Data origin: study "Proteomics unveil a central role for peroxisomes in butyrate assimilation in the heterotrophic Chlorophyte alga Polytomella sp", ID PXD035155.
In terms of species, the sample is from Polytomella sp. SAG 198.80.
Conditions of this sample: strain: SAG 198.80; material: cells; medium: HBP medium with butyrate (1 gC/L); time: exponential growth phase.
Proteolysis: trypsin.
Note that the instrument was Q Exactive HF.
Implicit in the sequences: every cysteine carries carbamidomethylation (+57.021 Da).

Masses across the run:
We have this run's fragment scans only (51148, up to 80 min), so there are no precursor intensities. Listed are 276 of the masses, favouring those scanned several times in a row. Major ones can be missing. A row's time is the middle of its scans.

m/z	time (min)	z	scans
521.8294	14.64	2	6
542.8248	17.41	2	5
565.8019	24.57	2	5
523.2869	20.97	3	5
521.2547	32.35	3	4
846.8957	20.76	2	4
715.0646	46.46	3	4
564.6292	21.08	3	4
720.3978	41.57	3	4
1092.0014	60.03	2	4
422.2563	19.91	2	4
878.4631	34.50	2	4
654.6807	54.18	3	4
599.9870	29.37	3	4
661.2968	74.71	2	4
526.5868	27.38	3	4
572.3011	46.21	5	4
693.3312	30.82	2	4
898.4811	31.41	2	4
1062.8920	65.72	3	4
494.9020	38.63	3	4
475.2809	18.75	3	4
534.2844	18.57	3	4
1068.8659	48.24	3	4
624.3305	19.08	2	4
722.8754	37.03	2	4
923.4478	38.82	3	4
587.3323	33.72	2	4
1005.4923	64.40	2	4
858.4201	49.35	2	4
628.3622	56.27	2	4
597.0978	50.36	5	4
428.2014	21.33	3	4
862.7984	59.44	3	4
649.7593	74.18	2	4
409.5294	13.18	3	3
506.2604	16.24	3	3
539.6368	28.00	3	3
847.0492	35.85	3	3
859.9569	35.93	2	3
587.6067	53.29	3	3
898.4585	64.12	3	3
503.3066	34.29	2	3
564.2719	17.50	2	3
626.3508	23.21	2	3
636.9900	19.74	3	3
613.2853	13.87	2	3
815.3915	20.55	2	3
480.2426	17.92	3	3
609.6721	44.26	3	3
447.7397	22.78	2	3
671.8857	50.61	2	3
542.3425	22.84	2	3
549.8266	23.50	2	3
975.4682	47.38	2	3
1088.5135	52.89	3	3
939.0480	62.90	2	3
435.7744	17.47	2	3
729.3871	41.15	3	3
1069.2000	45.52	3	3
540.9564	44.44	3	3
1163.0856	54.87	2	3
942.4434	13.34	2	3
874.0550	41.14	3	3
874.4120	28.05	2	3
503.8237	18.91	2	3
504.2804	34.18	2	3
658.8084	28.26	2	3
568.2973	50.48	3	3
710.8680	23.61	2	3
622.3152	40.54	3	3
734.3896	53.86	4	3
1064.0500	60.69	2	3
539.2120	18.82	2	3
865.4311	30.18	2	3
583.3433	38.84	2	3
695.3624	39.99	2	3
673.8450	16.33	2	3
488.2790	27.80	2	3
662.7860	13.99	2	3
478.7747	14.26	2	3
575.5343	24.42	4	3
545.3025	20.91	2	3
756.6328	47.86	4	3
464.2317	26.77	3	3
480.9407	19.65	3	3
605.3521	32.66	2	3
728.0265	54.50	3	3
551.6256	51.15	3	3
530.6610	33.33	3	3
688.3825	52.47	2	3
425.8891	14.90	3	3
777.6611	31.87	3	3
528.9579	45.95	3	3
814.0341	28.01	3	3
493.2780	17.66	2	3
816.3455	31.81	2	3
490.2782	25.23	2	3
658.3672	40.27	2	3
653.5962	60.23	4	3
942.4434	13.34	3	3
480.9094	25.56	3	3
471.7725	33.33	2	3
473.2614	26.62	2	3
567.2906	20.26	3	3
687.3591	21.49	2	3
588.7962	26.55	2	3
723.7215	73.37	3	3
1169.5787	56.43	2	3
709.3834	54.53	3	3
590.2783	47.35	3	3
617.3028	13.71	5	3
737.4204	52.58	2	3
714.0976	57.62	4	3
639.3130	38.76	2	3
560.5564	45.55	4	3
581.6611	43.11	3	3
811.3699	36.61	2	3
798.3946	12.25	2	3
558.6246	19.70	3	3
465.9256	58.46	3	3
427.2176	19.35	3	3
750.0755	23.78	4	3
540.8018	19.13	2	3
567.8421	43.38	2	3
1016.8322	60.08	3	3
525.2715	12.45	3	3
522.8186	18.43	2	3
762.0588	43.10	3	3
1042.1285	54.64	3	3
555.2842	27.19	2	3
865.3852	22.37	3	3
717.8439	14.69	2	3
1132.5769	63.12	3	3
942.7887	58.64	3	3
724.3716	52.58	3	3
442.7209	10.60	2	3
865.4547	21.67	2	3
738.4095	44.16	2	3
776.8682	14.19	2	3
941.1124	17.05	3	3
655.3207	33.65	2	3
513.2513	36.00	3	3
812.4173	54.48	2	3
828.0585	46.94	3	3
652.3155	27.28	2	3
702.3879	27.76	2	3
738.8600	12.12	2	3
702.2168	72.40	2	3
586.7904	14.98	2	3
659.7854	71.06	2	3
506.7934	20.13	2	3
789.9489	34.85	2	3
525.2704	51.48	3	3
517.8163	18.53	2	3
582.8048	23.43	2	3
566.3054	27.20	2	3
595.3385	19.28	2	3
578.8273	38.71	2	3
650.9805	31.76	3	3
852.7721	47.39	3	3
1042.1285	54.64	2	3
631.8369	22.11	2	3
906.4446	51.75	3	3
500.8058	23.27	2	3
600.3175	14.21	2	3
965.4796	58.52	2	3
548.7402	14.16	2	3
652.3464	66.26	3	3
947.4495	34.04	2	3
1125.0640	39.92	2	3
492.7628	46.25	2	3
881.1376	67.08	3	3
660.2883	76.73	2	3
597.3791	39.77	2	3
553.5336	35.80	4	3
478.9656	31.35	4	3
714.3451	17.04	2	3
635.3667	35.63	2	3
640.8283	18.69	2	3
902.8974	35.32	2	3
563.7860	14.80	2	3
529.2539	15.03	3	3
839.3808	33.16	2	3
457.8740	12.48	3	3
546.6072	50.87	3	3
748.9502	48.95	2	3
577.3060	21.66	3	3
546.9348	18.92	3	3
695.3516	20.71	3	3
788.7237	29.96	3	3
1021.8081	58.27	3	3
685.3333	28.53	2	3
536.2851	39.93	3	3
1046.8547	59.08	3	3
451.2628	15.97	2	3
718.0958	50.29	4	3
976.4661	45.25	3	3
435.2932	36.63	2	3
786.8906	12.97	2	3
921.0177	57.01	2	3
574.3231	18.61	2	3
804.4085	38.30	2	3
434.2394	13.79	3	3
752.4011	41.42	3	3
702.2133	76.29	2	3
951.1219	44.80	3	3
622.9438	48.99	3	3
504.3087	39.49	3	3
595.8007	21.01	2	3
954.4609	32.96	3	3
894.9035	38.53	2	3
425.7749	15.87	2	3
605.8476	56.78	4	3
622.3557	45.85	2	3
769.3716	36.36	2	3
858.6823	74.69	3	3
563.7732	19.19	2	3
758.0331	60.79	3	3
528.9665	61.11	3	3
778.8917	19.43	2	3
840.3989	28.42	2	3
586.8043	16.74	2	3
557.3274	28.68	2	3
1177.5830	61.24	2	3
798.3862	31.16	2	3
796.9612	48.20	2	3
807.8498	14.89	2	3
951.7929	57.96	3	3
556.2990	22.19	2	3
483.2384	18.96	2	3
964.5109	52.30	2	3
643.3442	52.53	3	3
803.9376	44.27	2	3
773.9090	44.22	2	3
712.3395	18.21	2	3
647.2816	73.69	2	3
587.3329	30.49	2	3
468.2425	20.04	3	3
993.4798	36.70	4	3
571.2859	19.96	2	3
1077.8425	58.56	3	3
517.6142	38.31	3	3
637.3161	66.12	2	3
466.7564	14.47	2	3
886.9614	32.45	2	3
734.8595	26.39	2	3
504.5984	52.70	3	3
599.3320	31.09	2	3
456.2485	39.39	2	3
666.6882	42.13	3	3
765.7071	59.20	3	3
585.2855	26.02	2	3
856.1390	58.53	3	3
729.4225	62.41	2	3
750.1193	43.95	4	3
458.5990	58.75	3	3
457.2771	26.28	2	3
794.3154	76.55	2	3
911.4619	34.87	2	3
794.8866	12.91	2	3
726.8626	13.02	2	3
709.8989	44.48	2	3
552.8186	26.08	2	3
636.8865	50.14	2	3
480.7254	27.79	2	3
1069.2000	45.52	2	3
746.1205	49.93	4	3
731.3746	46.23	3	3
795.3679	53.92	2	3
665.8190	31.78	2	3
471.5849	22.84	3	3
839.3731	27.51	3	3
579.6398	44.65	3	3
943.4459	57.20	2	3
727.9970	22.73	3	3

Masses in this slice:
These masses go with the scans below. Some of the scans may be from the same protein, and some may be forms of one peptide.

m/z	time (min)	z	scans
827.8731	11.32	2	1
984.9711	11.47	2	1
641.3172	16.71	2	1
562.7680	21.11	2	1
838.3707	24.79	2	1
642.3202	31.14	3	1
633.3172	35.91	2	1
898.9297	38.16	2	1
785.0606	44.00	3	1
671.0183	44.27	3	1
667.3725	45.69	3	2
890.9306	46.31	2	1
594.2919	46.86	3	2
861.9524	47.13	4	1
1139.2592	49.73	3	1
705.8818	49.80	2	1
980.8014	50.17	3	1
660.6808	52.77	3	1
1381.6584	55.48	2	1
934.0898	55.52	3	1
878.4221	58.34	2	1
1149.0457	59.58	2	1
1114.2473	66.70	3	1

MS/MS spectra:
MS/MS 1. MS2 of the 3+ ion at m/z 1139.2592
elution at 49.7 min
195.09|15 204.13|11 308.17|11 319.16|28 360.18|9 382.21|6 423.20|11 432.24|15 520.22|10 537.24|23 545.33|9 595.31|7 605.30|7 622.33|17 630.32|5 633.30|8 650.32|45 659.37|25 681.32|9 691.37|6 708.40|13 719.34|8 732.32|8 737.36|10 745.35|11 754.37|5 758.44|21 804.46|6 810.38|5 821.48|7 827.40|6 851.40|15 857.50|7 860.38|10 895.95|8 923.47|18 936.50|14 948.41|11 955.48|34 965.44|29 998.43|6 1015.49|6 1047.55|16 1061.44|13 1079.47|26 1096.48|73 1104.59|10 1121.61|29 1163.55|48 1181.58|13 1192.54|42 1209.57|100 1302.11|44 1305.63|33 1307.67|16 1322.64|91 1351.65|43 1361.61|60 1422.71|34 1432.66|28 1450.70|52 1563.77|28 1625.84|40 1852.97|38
Annotation: b2 195.09, y2 204.13, b3 308.17, y3 319.16, b7-H2O^2 360.18, internal-PNAV 382.21, b4 423.20, y4 432.24, b5-NH3 520.22, b5 537.24, y5 545.33, a6 622.33, b6-NH3 633.30, b6 650.32, y6 659.37, b13-H2O^2 681.32, b7-H2O 719.34, b7 737.36, y7 758.44, b8 851.40, y8 857.50, b9-NH3 948.41, b9 965.44, y20^2 1047.55, b10-NH3 1079.47, b10 1096.48, b11-NH3 1192.54, b11 1209.57, b12-NH3 1305.63, b12 1322.64, a14 1422.71, b14 1450.70, b15 1563.77, y15 1625.84, y17 1852.97
Candidate sequences:
1. GHLDNISNNMLIGAINIDNEKPNAVVNLLN(deam)GK | 0.98

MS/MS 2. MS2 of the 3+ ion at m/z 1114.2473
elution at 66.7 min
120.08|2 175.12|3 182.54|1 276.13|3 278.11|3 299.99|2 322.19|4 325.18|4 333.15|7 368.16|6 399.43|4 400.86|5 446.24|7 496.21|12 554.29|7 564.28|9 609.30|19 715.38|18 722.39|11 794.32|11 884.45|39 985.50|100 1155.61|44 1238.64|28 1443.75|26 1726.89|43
Annotation: immonium F 120.08, y1 175.12, internal-FQ 276.13, internal-NY 278.11, y2 322.19, internal-PLN 325.18, internal-GFQ 333.15, b3 368.16, b4 496.21, b5 609.30, b6 722.39, y7 884.45, y8 985.50, y10 1155.61, y11-CH4SO 1238.64, y16-CH4SO 1726.89
Candidate sequences:
1. YGFQIIPLNYNLIAVNGFM(ox)GITGTYQLFR isolated at M+1 | 0.70
2. YGFQIIPLNYNLIAVN(deam)GFM(ox)GITGTYQLFR | 0.15
The extra dalton could be deamidation or an isotope peak.

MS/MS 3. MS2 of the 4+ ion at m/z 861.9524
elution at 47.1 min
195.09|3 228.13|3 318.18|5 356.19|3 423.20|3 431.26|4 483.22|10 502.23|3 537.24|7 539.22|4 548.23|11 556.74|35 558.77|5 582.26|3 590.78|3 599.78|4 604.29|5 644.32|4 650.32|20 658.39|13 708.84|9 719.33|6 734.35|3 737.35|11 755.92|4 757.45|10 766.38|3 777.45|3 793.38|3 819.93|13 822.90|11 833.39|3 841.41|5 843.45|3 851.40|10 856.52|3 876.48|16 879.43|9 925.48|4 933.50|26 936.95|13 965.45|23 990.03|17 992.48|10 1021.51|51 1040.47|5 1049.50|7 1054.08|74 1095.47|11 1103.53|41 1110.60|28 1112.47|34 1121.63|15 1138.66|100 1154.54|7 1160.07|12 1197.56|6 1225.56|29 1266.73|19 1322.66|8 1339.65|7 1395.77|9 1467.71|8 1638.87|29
Annotation: -
Candidate sequences: not identified

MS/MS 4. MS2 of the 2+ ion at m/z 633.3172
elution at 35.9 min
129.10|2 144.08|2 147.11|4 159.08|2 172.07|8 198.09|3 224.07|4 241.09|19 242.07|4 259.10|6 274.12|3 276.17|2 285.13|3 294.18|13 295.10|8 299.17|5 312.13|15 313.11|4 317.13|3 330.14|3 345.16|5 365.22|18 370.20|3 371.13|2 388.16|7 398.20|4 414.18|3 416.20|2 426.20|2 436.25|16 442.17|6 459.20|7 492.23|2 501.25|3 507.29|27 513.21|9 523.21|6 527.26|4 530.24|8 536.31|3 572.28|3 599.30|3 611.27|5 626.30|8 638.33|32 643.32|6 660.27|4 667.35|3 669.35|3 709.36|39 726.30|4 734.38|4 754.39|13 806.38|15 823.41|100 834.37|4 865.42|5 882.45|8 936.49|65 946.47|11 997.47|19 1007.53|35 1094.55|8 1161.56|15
Annotation: y1-H2O 129.10, a2 144.08, y1 147.11, b2 172.07, b3-H2O 241.09, b3-NH3 242.07, b3 259.10, internal-AMA 274.12, y2-H2O 276.17, y2 294.18, internal-ALN 299.17, b4-H2O 312.13, internal-NAM 317.13, b4 330.14, internal-AMAA 345.16, y3 365.22, internal-ALNA 370.20, internal-NAMA 388.16, b5-NH3 426.20, y4 436.25, y5 507.29, b7-NH3 611.27, y6 638.33, y7 709.36, y8-NH3 806.38, y8 823.41, y9 936.49, y10 1007.53, y11 1094.55
Candidate sequences:
1. NGSALNAMAAAFK | 0.99

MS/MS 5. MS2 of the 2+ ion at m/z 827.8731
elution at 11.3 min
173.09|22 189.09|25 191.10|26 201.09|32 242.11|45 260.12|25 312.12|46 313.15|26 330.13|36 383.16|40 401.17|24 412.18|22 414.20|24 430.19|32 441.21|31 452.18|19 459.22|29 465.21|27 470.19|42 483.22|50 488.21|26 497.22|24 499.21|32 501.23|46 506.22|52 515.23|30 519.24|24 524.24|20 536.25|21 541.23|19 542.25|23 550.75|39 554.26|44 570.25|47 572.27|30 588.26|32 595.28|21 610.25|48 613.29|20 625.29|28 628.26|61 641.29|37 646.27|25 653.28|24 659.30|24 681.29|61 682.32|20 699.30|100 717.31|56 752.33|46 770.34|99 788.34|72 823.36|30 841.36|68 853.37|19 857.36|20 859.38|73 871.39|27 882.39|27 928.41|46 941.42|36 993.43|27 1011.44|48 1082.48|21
Annotation: a2 173.09, internal-ST 189.09, y2 191.10, b2 201.09, y3-H2O 260.12, b3-H2O 312.12, b3 330.13, b4-H2O 383.16, b4 401.17, b5-H2O 470.19, y6-H2O 519.24, b7-H2O 628.26, b7 646.27, b8-H2O 699.30, b8 717.31, b9-H2O 770.34, b9 788.34, b10-H2O 841.36, b10 859.38, b11-H2O 928.41
Candidate sequences:
1. EAEASGTAAASTASTASTA | 0.99

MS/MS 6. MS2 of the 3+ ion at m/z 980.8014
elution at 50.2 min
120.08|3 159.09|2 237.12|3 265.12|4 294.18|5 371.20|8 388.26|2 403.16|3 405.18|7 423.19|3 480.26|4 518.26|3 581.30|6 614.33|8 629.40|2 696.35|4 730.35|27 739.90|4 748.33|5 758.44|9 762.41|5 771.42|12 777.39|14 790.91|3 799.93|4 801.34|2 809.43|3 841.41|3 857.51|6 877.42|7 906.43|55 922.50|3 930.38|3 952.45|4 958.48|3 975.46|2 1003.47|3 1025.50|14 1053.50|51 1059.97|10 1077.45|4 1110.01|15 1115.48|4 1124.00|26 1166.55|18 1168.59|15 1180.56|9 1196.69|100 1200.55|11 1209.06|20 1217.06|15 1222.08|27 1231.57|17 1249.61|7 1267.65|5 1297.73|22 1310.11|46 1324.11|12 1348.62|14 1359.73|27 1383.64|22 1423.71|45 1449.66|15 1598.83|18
Annotation: b2-NH3^2 120.08, immonium W 159.09, y2 294.18, b3 371.20, y3 480.26, y4 581.30, b6 614.33, b7 777.39, b8 906.43, a9 1025.50, b9 1053.50, b18^2 1059.97, b19-NH3^2 1115.48, b19^2 1124.00, b20^2 1180.56, b21-H2O^2 1222.08, b11 1249.61, b22^2 1324.11, y10 1348.62, y23-H2O^2 1383.64, y11 1449.66
Candidate sequences:
1. RVDGSVYEFPVNQTFNENQITWFK + a sodium ion in place of a proton (+21.982 Da) (site open) | 0.90

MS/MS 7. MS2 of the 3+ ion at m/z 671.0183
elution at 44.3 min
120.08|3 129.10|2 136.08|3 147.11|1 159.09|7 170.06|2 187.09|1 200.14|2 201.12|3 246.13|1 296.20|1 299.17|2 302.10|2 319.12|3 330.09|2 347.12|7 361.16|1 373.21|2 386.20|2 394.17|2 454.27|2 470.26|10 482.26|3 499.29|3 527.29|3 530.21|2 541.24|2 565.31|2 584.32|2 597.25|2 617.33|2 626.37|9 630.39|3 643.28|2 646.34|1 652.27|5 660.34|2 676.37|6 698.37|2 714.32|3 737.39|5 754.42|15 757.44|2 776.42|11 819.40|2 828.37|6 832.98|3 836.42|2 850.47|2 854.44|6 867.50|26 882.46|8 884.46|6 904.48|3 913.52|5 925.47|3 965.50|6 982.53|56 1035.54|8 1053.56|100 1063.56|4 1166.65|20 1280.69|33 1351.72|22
Annotation: y1-H2O 129.10, y1 147.11, immonium W 159.09, internal-IS 201.12, internal-LAN 299.17, a2 319.12, b2 347.12, internal-CIS 361.16, y3 373.21, internal-SLAN 386.20, y4 470.26, y9^2 527.29, y5 626.37, y12^2 676.37, y6-NH3 737.39, y6 754.42, y14^2 776.42, b7-NH3 828.37, y7-NH3 850.47, y7 867.50, y8-NH3 965.50, y8 982.53, y9 1053.56, y10 1166.65, y11 1280.69, y12 1351.72
Candidate sequences:
1. WCISLANIADIQRPPEK | 0.99

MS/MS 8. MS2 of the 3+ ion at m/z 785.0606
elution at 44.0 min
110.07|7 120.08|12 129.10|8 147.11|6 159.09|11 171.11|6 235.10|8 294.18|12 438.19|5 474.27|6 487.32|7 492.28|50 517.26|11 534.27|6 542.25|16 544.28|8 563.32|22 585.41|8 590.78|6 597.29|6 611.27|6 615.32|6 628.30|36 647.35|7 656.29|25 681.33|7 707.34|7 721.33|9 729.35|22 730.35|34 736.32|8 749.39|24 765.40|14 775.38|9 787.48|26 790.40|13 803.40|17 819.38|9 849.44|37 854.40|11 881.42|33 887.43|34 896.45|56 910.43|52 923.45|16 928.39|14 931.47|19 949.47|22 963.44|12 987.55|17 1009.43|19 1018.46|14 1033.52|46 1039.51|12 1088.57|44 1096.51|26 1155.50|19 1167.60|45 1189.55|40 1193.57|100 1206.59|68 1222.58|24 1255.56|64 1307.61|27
Annotation: immonium H 110.07, immonium F 120.08, y1-H2O 129.10, y1 147.11, immonium W 159.09, y2 294.18, y4-H2O 474.27, y4 492.28, y8^2 517.26, y5 563.32, y10-H2O^2 615.32, a5 628.30, b5 656.29, b13^2 729.35, b6-NH3 736.32, y6 749.39, y13^2 765.40, y15^2 849.44, b8 881.42, b15-NH3^2 887.43, y7 896.45, y8 1033.52, b11-H2O 1189.55
Candidate sequences:
1. AFWNHPAGPQTIHFWAPTFK | 0.99

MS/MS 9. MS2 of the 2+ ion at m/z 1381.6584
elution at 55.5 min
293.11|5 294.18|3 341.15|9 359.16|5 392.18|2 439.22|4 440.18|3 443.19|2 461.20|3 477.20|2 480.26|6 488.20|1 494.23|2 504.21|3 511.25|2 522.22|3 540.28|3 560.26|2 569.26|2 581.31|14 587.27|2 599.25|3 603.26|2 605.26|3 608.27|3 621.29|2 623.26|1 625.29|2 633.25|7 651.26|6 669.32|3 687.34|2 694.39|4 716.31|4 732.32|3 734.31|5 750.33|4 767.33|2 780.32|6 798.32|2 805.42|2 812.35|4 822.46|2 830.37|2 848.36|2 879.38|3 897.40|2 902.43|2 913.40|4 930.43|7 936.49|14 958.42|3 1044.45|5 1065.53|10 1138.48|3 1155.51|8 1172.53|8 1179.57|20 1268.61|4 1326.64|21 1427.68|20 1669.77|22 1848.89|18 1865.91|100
Compared with scan 6, this peptide measures about 178.08 Da lighter. Recurring here: that scan's y2, y3 and y4.
Annotation: internal-YE 293.11, y2 294.18, b4-H2O 341.15, b4 359.16, internal-VYE 392.18, internal-YEF 440.18, y3 480.26, internal-PVNQT 540.28, y4 581.31, b6 621.29, y5 694.39, b7-H2O 732.32, b7 750.33, y6-NH3 805.42, y6 822.46, b8-H2O 879.38, b8 897.40, y7 936.49, y8 1065.53, y9 1179.57, y10 1326.64, y11 1427.68, y13 1669.77, y15-NH3 1848.89, y15 1865.91
Candidate sequences:
1. VDGSVYEFPVNQTFNENQITWFK | 0.95
2. VDGSYVEFPVNQTFNENQITWFK | 0.05
The peaks leave doubt about the order of one residue pair.

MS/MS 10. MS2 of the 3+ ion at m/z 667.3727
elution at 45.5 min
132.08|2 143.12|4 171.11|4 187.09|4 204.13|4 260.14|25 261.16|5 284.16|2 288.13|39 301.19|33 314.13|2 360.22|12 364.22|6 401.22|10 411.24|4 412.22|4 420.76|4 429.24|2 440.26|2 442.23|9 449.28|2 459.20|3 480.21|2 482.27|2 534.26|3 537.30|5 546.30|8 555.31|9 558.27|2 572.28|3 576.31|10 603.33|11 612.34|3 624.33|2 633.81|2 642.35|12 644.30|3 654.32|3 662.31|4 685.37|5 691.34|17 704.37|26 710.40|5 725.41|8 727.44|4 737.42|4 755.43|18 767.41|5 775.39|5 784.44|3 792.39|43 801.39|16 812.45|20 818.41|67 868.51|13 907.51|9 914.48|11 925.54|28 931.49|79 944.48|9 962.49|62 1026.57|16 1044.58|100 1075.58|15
Annotation: a2 143.12, b2 171.11, y2 204.13, y3-NH3 284.16, y3 301.19, internal-PTD 314.13, y4-NH3 412.22, y4 429.24, internal-PTDK 442.23, internal-PTDKL 555.31, y5 576.31, b6 612.34, internal-PTDKLS 642.35, y6 691.34, b7 725.41, y7 792.39, b8 812.45, b9-H2O 907.51, b9 925.54, y9-H2O 944.48, y9 962.49, y10 1075.58
Candidate sequences:
1. VAPTDKLSILGLTDFQPGK | 0.99

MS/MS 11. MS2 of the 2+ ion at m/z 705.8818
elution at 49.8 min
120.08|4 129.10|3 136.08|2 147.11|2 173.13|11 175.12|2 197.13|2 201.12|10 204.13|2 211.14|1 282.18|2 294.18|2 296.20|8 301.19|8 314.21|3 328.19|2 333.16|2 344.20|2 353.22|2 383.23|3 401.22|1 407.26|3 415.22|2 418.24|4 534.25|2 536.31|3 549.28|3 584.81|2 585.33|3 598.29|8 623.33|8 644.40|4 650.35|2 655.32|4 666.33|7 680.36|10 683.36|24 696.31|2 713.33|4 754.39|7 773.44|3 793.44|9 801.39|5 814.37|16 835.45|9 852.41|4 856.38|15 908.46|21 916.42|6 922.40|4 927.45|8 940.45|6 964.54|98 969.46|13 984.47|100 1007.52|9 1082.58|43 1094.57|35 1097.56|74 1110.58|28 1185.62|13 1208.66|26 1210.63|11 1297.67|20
Annotation: immonium F 120.08, y1-H2O 129.10, y1 147.11, a2 173.13, b2 201.12, y2 204.13, b3-H2O 296.20, y3 301.19, b3 314.21, y10^2 549.28, y6 713.33, y7 814.37, b8 835.45, y8 927.45, y9 984.47, a10 1082.58, y10 1097.56, b10 1110.58, y11 1210.63, y12 1297.67
Candidate sequences:
1. LSILGLTDFQPGK with a sodium ion in place of a proton (+21.982 Da); the site is not settled | 0.90

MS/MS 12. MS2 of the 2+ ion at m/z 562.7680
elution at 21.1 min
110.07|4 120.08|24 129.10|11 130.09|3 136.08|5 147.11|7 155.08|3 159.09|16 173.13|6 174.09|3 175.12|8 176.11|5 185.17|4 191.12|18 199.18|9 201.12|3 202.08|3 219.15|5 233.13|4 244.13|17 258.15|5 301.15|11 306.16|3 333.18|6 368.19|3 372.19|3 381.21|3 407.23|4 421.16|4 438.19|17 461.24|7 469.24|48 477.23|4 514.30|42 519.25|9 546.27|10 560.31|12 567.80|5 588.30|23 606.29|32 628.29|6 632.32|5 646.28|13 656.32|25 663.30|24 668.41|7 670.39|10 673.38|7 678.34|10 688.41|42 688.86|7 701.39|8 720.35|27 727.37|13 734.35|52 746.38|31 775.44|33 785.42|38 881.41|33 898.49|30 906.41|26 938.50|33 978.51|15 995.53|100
Annotation: immonium H 110.07, immonium F 120.08, immonium W 159.09, a2 191.12, y2 244.13, y3 301.15, internal-HPA 306.16, y4 372.19, internal-WNH 438.19, y5 469.24, y6 606.29, y7 720.35, b8 881.41, y8 906.41
Candidate sequences:
1. AFWNHPAGPQ | 0.99

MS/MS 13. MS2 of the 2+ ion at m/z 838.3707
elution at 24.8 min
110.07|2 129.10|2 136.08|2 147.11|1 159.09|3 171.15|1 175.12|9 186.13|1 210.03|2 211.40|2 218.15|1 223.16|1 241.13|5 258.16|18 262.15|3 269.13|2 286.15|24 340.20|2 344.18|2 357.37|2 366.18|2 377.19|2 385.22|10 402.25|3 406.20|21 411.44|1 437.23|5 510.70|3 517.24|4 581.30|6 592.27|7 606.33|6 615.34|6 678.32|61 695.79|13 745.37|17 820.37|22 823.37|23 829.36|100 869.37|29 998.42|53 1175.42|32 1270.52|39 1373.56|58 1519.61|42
Annotation: immonium Y 136.08, immonium W 159.09, y1 175.12, a2 258.16, y2 262.15, b2 286.15, b3 385.22, y4 406.20, y5-H2O 517.24, y6 592.27, b6 678.32, y13^2 695.79, parent-H2O^2 829.36, y8 869.37, y9 998.42, y11-NH3 1175.42, b11 1270.52, y13-NH3 1373.56
Candidate sequences:
1. WVVVGDENYGEGSSR with a sodium ion in place of a proton (+21.982 Da); the site is not settled | 0.90

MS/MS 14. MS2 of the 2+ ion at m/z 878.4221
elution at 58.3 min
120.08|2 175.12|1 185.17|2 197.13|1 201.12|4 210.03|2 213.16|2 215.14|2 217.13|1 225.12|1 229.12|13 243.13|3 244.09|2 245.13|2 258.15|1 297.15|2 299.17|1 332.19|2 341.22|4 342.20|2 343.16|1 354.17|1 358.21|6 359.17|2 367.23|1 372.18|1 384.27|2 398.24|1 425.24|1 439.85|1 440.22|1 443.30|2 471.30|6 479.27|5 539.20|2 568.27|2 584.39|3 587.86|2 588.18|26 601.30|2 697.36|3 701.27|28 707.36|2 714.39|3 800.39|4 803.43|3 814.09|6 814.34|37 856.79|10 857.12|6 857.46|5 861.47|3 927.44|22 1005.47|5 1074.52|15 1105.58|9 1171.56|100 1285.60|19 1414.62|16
Annotation: -
Candidate sequences: not identified

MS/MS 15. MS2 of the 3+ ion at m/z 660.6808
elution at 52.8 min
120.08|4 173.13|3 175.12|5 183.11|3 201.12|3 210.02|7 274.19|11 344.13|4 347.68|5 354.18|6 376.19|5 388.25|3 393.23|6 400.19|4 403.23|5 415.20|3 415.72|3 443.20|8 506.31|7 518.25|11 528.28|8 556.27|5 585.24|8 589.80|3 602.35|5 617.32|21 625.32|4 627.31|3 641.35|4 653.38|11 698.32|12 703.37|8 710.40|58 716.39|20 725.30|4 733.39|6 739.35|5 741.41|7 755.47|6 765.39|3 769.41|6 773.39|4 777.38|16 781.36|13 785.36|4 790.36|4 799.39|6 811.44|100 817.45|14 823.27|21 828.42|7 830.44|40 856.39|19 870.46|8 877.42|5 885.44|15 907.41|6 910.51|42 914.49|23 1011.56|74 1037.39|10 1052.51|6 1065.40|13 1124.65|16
Annotation: immonium F 120.08, a2 173.13, y1 175.12, b2-H2O 183.11, b2 201.12, internal-PQQ 354.18, y3-NH3 376.19, y3 393.23, y4 506.31, internal-PQQCA 585.24, y5 653.38, y6 710.40, y13-H2O^2 733.39, b7 785.36, y7 811.44, b8 856.39, y8 910.51, y9 1011.56, b10-H2O 1052.51, y10 1124.65
Candidate sequences:
1. ISAPQQCAITVTGFIFAR | 0.99

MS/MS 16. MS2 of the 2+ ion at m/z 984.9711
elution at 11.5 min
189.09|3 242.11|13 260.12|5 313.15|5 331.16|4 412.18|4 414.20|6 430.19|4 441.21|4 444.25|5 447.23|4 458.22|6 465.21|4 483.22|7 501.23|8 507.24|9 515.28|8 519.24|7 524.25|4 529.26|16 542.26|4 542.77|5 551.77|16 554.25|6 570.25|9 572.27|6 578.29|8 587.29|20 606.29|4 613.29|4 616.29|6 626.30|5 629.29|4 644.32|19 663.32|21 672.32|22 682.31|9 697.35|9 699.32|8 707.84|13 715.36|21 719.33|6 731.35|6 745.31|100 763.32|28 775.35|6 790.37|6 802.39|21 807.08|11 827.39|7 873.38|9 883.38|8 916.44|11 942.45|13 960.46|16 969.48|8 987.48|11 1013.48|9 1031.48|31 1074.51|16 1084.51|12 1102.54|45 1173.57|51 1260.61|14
Against scan 5, the neutral mass is about 314.20 Da heavier. Moved by the same mass: that scan's b2 to 515.28 (b5 here), b3 to 644.32 (b6 here), b4 to 715.36 (b7 here), b7 to 960.46 (b10 here), b8 to 1031.48 (b11 here).
Annotation: internal-ST 189.09, y3-H2O 260.12, y4-H2O 331.16, b4 444.25, internal-KEAE 458.22, b11-H2O^2 507.24, b5 515.28, y6-H2O 519.24, b12-H2O^2 542.77, b12^2 551.77, b13^2 587.29, b6 644.32, b15-H2O^2 672.32, b7-H2O 697.35, b16-H2O^2 707.84, b7 715.36, b8 802.39, b10-H2O 942.45, b10 960.46, b11-H2O 1013.48, b11 1031.48, b12-H2O 1084.51, b12 1102.54, b13 1173.57, b14 1260.61
Candidate sequences:
1. SVKEAEASGTAAASTASTASTA | 0.90

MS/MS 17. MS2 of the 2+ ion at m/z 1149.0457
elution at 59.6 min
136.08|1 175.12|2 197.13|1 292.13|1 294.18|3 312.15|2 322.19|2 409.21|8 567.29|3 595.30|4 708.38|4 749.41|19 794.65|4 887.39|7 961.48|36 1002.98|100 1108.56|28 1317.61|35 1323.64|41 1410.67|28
Annotation: immonium Y 136.08, y1 175.12, internal-PV 197.13, b2 292.13, internal-PPV 294.18, internal-PVD 312.15, y2 322.19, internal-PPVD 409.21, b5-H2O 567.29, y5 749.41, y7 961.48, y16^2 1002.98, y8 1108.56, b11-H2O 1317.61, y10 1323.64, y11 1410.67
Candidate sequences:
1. YQPPVDWSSQFPDQWIFR isolated at M+1 | 0.90

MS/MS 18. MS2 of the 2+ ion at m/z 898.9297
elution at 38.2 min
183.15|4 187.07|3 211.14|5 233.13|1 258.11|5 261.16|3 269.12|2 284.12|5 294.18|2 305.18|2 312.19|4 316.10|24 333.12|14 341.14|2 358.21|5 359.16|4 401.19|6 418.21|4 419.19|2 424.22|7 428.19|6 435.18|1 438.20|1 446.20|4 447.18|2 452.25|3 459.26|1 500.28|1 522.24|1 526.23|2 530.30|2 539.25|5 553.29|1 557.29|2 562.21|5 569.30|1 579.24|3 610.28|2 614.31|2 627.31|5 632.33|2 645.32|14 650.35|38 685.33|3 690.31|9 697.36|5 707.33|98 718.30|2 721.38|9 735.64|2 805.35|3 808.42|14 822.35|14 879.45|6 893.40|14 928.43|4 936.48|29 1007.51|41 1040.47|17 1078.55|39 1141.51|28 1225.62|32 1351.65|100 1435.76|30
Annotation: internal-LP-CO 183.15, internal-AD 187.07, internal-LP 211.14, y2 261.16, b3-CH4SO 269.12, internal-ADP 284.12, internal-PLT-H2O 294.18, internal-PLT 312.19, b3-NH3 316.10, b3 333.12, a4 418.21, y3 424.22, b4-H2O 428.19, internal-TFAD 435.18, y8-H2O^2 438.20, b4 446.20, internal-PADY 447.18, internal-PLTF 459.26, b5-NH3 526.23, internal-PLTFA 530.30, y4 539.25, y5 610.28, internal-PLTFAD 645.32, y6-NH3 690.31, y6 707.33, y7-NH3 805.35, y7 822.35, y8 893.40, y9 1040.47, y10 1141.51, y12 1351.65
Candidate sequences:
1. QGM(ox)LPLTFADPADYNK | 0.99

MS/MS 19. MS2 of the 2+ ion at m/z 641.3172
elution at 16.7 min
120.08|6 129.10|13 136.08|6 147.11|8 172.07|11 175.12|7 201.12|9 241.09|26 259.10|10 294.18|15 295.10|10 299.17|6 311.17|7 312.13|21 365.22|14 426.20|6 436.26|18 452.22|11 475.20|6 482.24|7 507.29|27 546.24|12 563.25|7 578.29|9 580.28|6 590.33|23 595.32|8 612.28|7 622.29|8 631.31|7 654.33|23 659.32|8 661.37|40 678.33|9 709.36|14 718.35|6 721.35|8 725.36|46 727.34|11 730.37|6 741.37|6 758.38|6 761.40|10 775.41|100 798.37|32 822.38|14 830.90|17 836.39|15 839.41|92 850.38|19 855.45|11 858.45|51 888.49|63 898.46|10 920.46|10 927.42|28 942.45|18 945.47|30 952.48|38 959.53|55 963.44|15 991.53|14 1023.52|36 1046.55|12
Compared with scan 4, this peptide measures about 16.00 Da heavier. Shared peaks include scan 4's b2, b3, y1, y2, y3, y4 and y5. Shifted by that mass: that scan's y6 to 654.33, y7 to 725.36, y8 to 839.41, y9 to 952.48, y10 to 1023.52.
Annotation: immonium F 120.08, y1-H2O 129.10, y1 147.11, b2 172.07, b3-H2O 241.09, b3 259.10, y2 294.18, internal-ALN 299.17, b4-H2O 312.13, y3 365.22, b5-NH3 426.20, y4 436.26, y5 507.29, y6-CH4SO 590.33, y6 654.33, y7-CH4SO 661.37, y7 725.36, y8-CH4SO 775.41, y8-NH3 822.38, y8 839.41, y9-CH4SO 888.49, y9 952.48, y10-CH4SO 959.53, y10 1023.52
Candidate sequences:
1. NGSALNAM(ox)AAAFK | 0.99

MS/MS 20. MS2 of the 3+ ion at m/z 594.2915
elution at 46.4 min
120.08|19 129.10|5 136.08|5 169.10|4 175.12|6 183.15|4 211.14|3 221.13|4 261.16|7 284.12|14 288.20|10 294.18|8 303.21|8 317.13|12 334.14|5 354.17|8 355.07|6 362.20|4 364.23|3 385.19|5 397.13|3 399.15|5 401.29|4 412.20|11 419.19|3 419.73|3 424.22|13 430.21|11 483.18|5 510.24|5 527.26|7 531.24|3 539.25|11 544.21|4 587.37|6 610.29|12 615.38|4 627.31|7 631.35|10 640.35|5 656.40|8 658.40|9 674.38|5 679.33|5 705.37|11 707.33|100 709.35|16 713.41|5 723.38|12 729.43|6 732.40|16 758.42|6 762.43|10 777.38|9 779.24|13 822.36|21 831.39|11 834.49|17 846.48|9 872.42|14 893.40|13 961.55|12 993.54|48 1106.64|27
Compared with scan 18, the neutral mass is about 15.99 Da lighter. The peaks in common include scan 18's y2, y3, y4, y5, y6, y7 and y8. Moved by the same mass: that scan's b3 to 317.13, b4 to 430.21.
Annotation: immonium F 120.08, y1-H2O 129.10, immonium Y 136.08, internal-PA 169.10, internal-LP-CO 183.15, internal-LP 211.14, y2 261.16, internal-ADP 284.12, b3 317.13, internal-FAD 334.14, y6^2 354.17, internal-DPAD 399.15, b4-H2O 412.20, y3 424.22, b4 430.21, b5-NH3 510.24, b5 527.26, y4 539.25, y5 610.29, b6 640.35, y6 707.33, b7-H2O 723.38, y7 822.36, y8 893.40
Candidate sequences:
1. QGMLPLTFADPADYNK | 0.99

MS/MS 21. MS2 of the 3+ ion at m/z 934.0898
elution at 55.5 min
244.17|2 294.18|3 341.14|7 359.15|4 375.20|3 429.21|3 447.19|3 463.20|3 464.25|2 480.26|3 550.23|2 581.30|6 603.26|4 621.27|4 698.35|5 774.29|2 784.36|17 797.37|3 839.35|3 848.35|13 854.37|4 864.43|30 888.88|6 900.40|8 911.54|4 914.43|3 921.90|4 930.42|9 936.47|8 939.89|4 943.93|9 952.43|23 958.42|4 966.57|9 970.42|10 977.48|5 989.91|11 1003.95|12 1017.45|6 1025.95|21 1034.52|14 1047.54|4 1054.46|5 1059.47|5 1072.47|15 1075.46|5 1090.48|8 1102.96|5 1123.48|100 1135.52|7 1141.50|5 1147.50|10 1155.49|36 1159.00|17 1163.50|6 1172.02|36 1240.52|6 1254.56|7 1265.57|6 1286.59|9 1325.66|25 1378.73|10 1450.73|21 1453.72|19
Annotation: y2 294.18, b4-H2O 341.14, b4 359.15, y3 480.26, y4 581.30, y12^2 797.37, y13^2 854.37, y15-NH3^2 943.93, y15^2 952.43, y16-NH3^2 1017.45, y16^2 1025.95, y17^2 1090.48, y18-NH3^2 1163.50, y18^2 1172.02
Candidate sequences:
1. VDGSVYEFPVNQTFNENQITWFK + a potassium ion in place of a proton (+37.956 Da) (site open) | 0.40

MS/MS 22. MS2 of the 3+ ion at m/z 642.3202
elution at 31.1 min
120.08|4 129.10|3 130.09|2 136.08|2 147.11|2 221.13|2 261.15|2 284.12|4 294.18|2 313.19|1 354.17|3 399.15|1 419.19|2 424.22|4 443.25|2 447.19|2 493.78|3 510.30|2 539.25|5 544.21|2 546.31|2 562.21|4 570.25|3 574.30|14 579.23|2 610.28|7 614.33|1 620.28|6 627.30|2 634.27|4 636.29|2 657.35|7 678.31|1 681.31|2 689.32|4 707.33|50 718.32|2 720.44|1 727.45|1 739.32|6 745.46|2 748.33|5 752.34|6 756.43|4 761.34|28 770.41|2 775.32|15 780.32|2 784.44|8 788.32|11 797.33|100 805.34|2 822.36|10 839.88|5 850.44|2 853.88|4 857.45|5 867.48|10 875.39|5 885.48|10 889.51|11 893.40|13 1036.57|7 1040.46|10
Compared with scan 18, this peptide measures about 128.09 Da heavier. Shared peaks include scan 18's y2, y3, y4, y5, y6, y7, y8 and y9. Shifted by that mass: that scan's b4 to 574.30 (b5 here).
Annotation: b2-H2O^2 120.08, y1-H2O 129.10, y1-NH3 130.09, immonium Y 136.08, y1 147.11, y2 261.15, internal-ADP 284.12, y6^2 354.17, internal-DPAD 399.15, y3 424.22, b8^2 443.25, internal-PADY 447.19, b5-CH4SO 510.30, y4 539.25, a5 546.31, b5 574.30, y5 610.28, y6-H2O 689.32, y6 707.33, b7-CH4SO 720.44, b7 784.44, y7-NH3 805.34, y7 822.36, b8-H2O 867.48, y8-H2O 875.39, b8 885.48, y8 893.40, y9 1040.46
Candidate sequences:
1. KQGM(ox)LPLTFADPADYNK | 0.99

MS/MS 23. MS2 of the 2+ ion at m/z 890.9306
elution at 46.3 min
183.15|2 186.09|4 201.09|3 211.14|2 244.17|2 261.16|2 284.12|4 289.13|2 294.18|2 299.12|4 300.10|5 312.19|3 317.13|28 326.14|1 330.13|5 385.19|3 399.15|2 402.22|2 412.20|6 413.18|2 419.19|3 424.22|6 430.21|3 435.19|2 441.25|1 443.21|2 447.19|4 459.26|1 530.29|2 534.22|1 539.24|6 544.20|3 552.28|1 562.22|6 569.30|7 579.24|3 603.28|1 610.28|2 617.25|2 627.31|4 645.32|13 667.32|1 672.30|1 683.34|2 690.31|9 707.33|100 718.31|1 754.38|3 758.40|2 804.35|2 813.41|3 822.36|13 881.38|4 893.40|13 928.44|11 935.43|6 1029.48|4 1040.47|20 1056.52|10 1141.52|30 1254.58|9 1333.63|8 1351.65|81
The same neutral mass as scan 20, in a different charge state and at about the same time. Shared peaks include that scan's b4, y2, y3, y4, y5, y6, y7 and y8.
Annotation: internal-LP-CO 183.15, b2 186.09, internal-LP 211.14, y2 261.16, internal-ADP 284.12, a3 289.13, internal-PLT-H2O 294.18, b3-H2O 299.12, b3-NH3 300.10, internal-PLT 312.19, b3 317.13, internal-DPAD 399.15, a4 402.22, b4-H2O 412.20, b4-NH3 413.18, y3 424.22, b4 430.21, internal-TFAD 435.19, internal-PADY 447.19, internal-PLTF 459.26, internal-PLTFA 530.29, y4 539.24, y5 610.28, internal-PLTFAD 645.32, y12-H2O^2 667.32, y6-NH3 690.31, y6 707.33, y7-H2O 804.35, y7 822.36, y8 893.40, y9 1040.47, b10-H2O 1056.52, y10 1141.52, y12-H2O 1333.63, y12 1351.65
Candidate sequences:
1. QGMLPLTFADPADYNK | 0.99

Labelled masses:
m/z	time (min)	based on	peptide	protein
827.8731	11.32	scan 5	EAEASGTAAASTASTASTA	Mitochondrial pyruvate carrier (A0A7S0UT15)
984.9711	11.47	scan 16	SVKEAEASGTAAASTASTASTA	Mitochondrial pyruvate carrier (A0A7S0UT15)
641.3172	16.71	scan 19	NGSALNAM(ox)AAAFK	Aconitate hydratase (A0A7S0YT76)
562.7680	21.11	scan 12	AFWNHPAGPQ	Mitochondrial pyruvate carrier (A0A7S0UT15)
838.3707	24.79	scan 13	WVVVGDENYGEGSSR + a sodium ion in place of a proton (+21.982 Da) (site open)	Aconitate hydratase (A0A7S0YT76)
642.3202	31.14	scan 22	KQGM(ox)LPLTFADPADYNK	Aconitate hydratase (A0A7S0YT76)
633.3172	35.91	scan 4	NGSALNAMAAAFK	Aconitate hydratase (A0A7S0YT76)
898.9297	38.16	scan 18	QGM(ox)LPLTFADPADYNK	Aconitate hydratase (A0A7S0YT76)
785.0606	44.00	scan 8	AFWNHPAGPQTIHFWAPTFK	Mitochondrial pyruvate carrier (A0A7S0UT15)
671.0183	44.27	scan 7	WCISLANIADIQRPPEK	Mitochondrial pyruvate carrier (A0A7S0UT15)
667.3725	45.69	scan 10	VAPTDKLSILGLTDFQPGK	Aconitate hydratase (A0A7S0YT76)
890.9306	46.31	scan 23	QGMLPLTFADPADYNK	Aconitate hydratase (A0A7S0YT76)
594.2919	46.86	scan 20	QGMLPLTFADPADYNK	Aconitate hydratase (A0A7S0YT76)
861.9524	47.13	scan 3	unknown	-
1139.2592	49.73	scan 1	GHLDNISNNMLIGAINIDNEKPNAVVNLLN(deam)GK	Aconitate hydratase (A0A7S0YT76)
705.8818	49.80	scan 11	LSILGLTDFQPGK, carrying a sodium ion in place of a proton (+21.982 Da) at an undetermined site	Aconitate hydratase (A0A7S0YT76)
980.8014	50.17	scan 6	RVDGSVYEFPVNQTFNENQITWFK and a sodium ion in place of a proton (+21.982 Da), position not fixed by the fragments	Aconitate hydratase (A0A7S0YT76)
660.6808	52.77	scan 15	ISAPQQCAITVTGFIFAR	Mitochondrial pyruvate carrier (A0A7S0UT15)
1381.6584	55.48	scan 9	VDGSVYEFPVNQTFNENQITWFK	Aconitate hydratase (A0A7S0YT76)
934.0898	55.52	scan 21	VDGSVYEFPVNQTFNENQITWFK, carrying a potassium ion in place of a proton (+37.956 Da) at an undetermined site (only a guess)	Aconitate hydratase (A0A7S0YT76), if the peptide is right
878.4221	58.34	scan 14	unknown	-
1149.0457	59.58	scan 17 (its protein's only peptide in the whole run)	YQPPVDWSSQFPDQWIFR isolated at M+1	PI31 proteasome regulator N-terminal domain-containing protein (A0A7S0Y9I7) (rests on one peptide)
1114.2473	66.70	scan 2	YGFQIIPLNYNLIAVNGFM(ox)GITGTYQLFR isolated at M+1 (uncertain)	Mitochondrial pyruvate carrier (A0A7S0UT15), if the peptide is right

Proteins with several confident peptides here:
- Scans 1, 4, 6, 9, 10, 11, 13, 18, 19, 20, 22 and 23: 9 peptides of Aconitate hydratase (PPAR00522_LOCUS18565, A0A7S0YT76, Polytomella parva). These scans cover residues 256-287, 305-319, 349-384 and 392-428 of its 433 residues. Scan 21 may belong here too.
- Scans 5, 7, 8, 12, 15 and 16: 6 peptides of Mitochondrial pyruvate carrier (PPAR00522_LOCUS7145, A0A7S0UT15, Polytomella parva). These scans cover residues 10-64 and 100-121 of its 121 residues. Scan 2 may belong here too.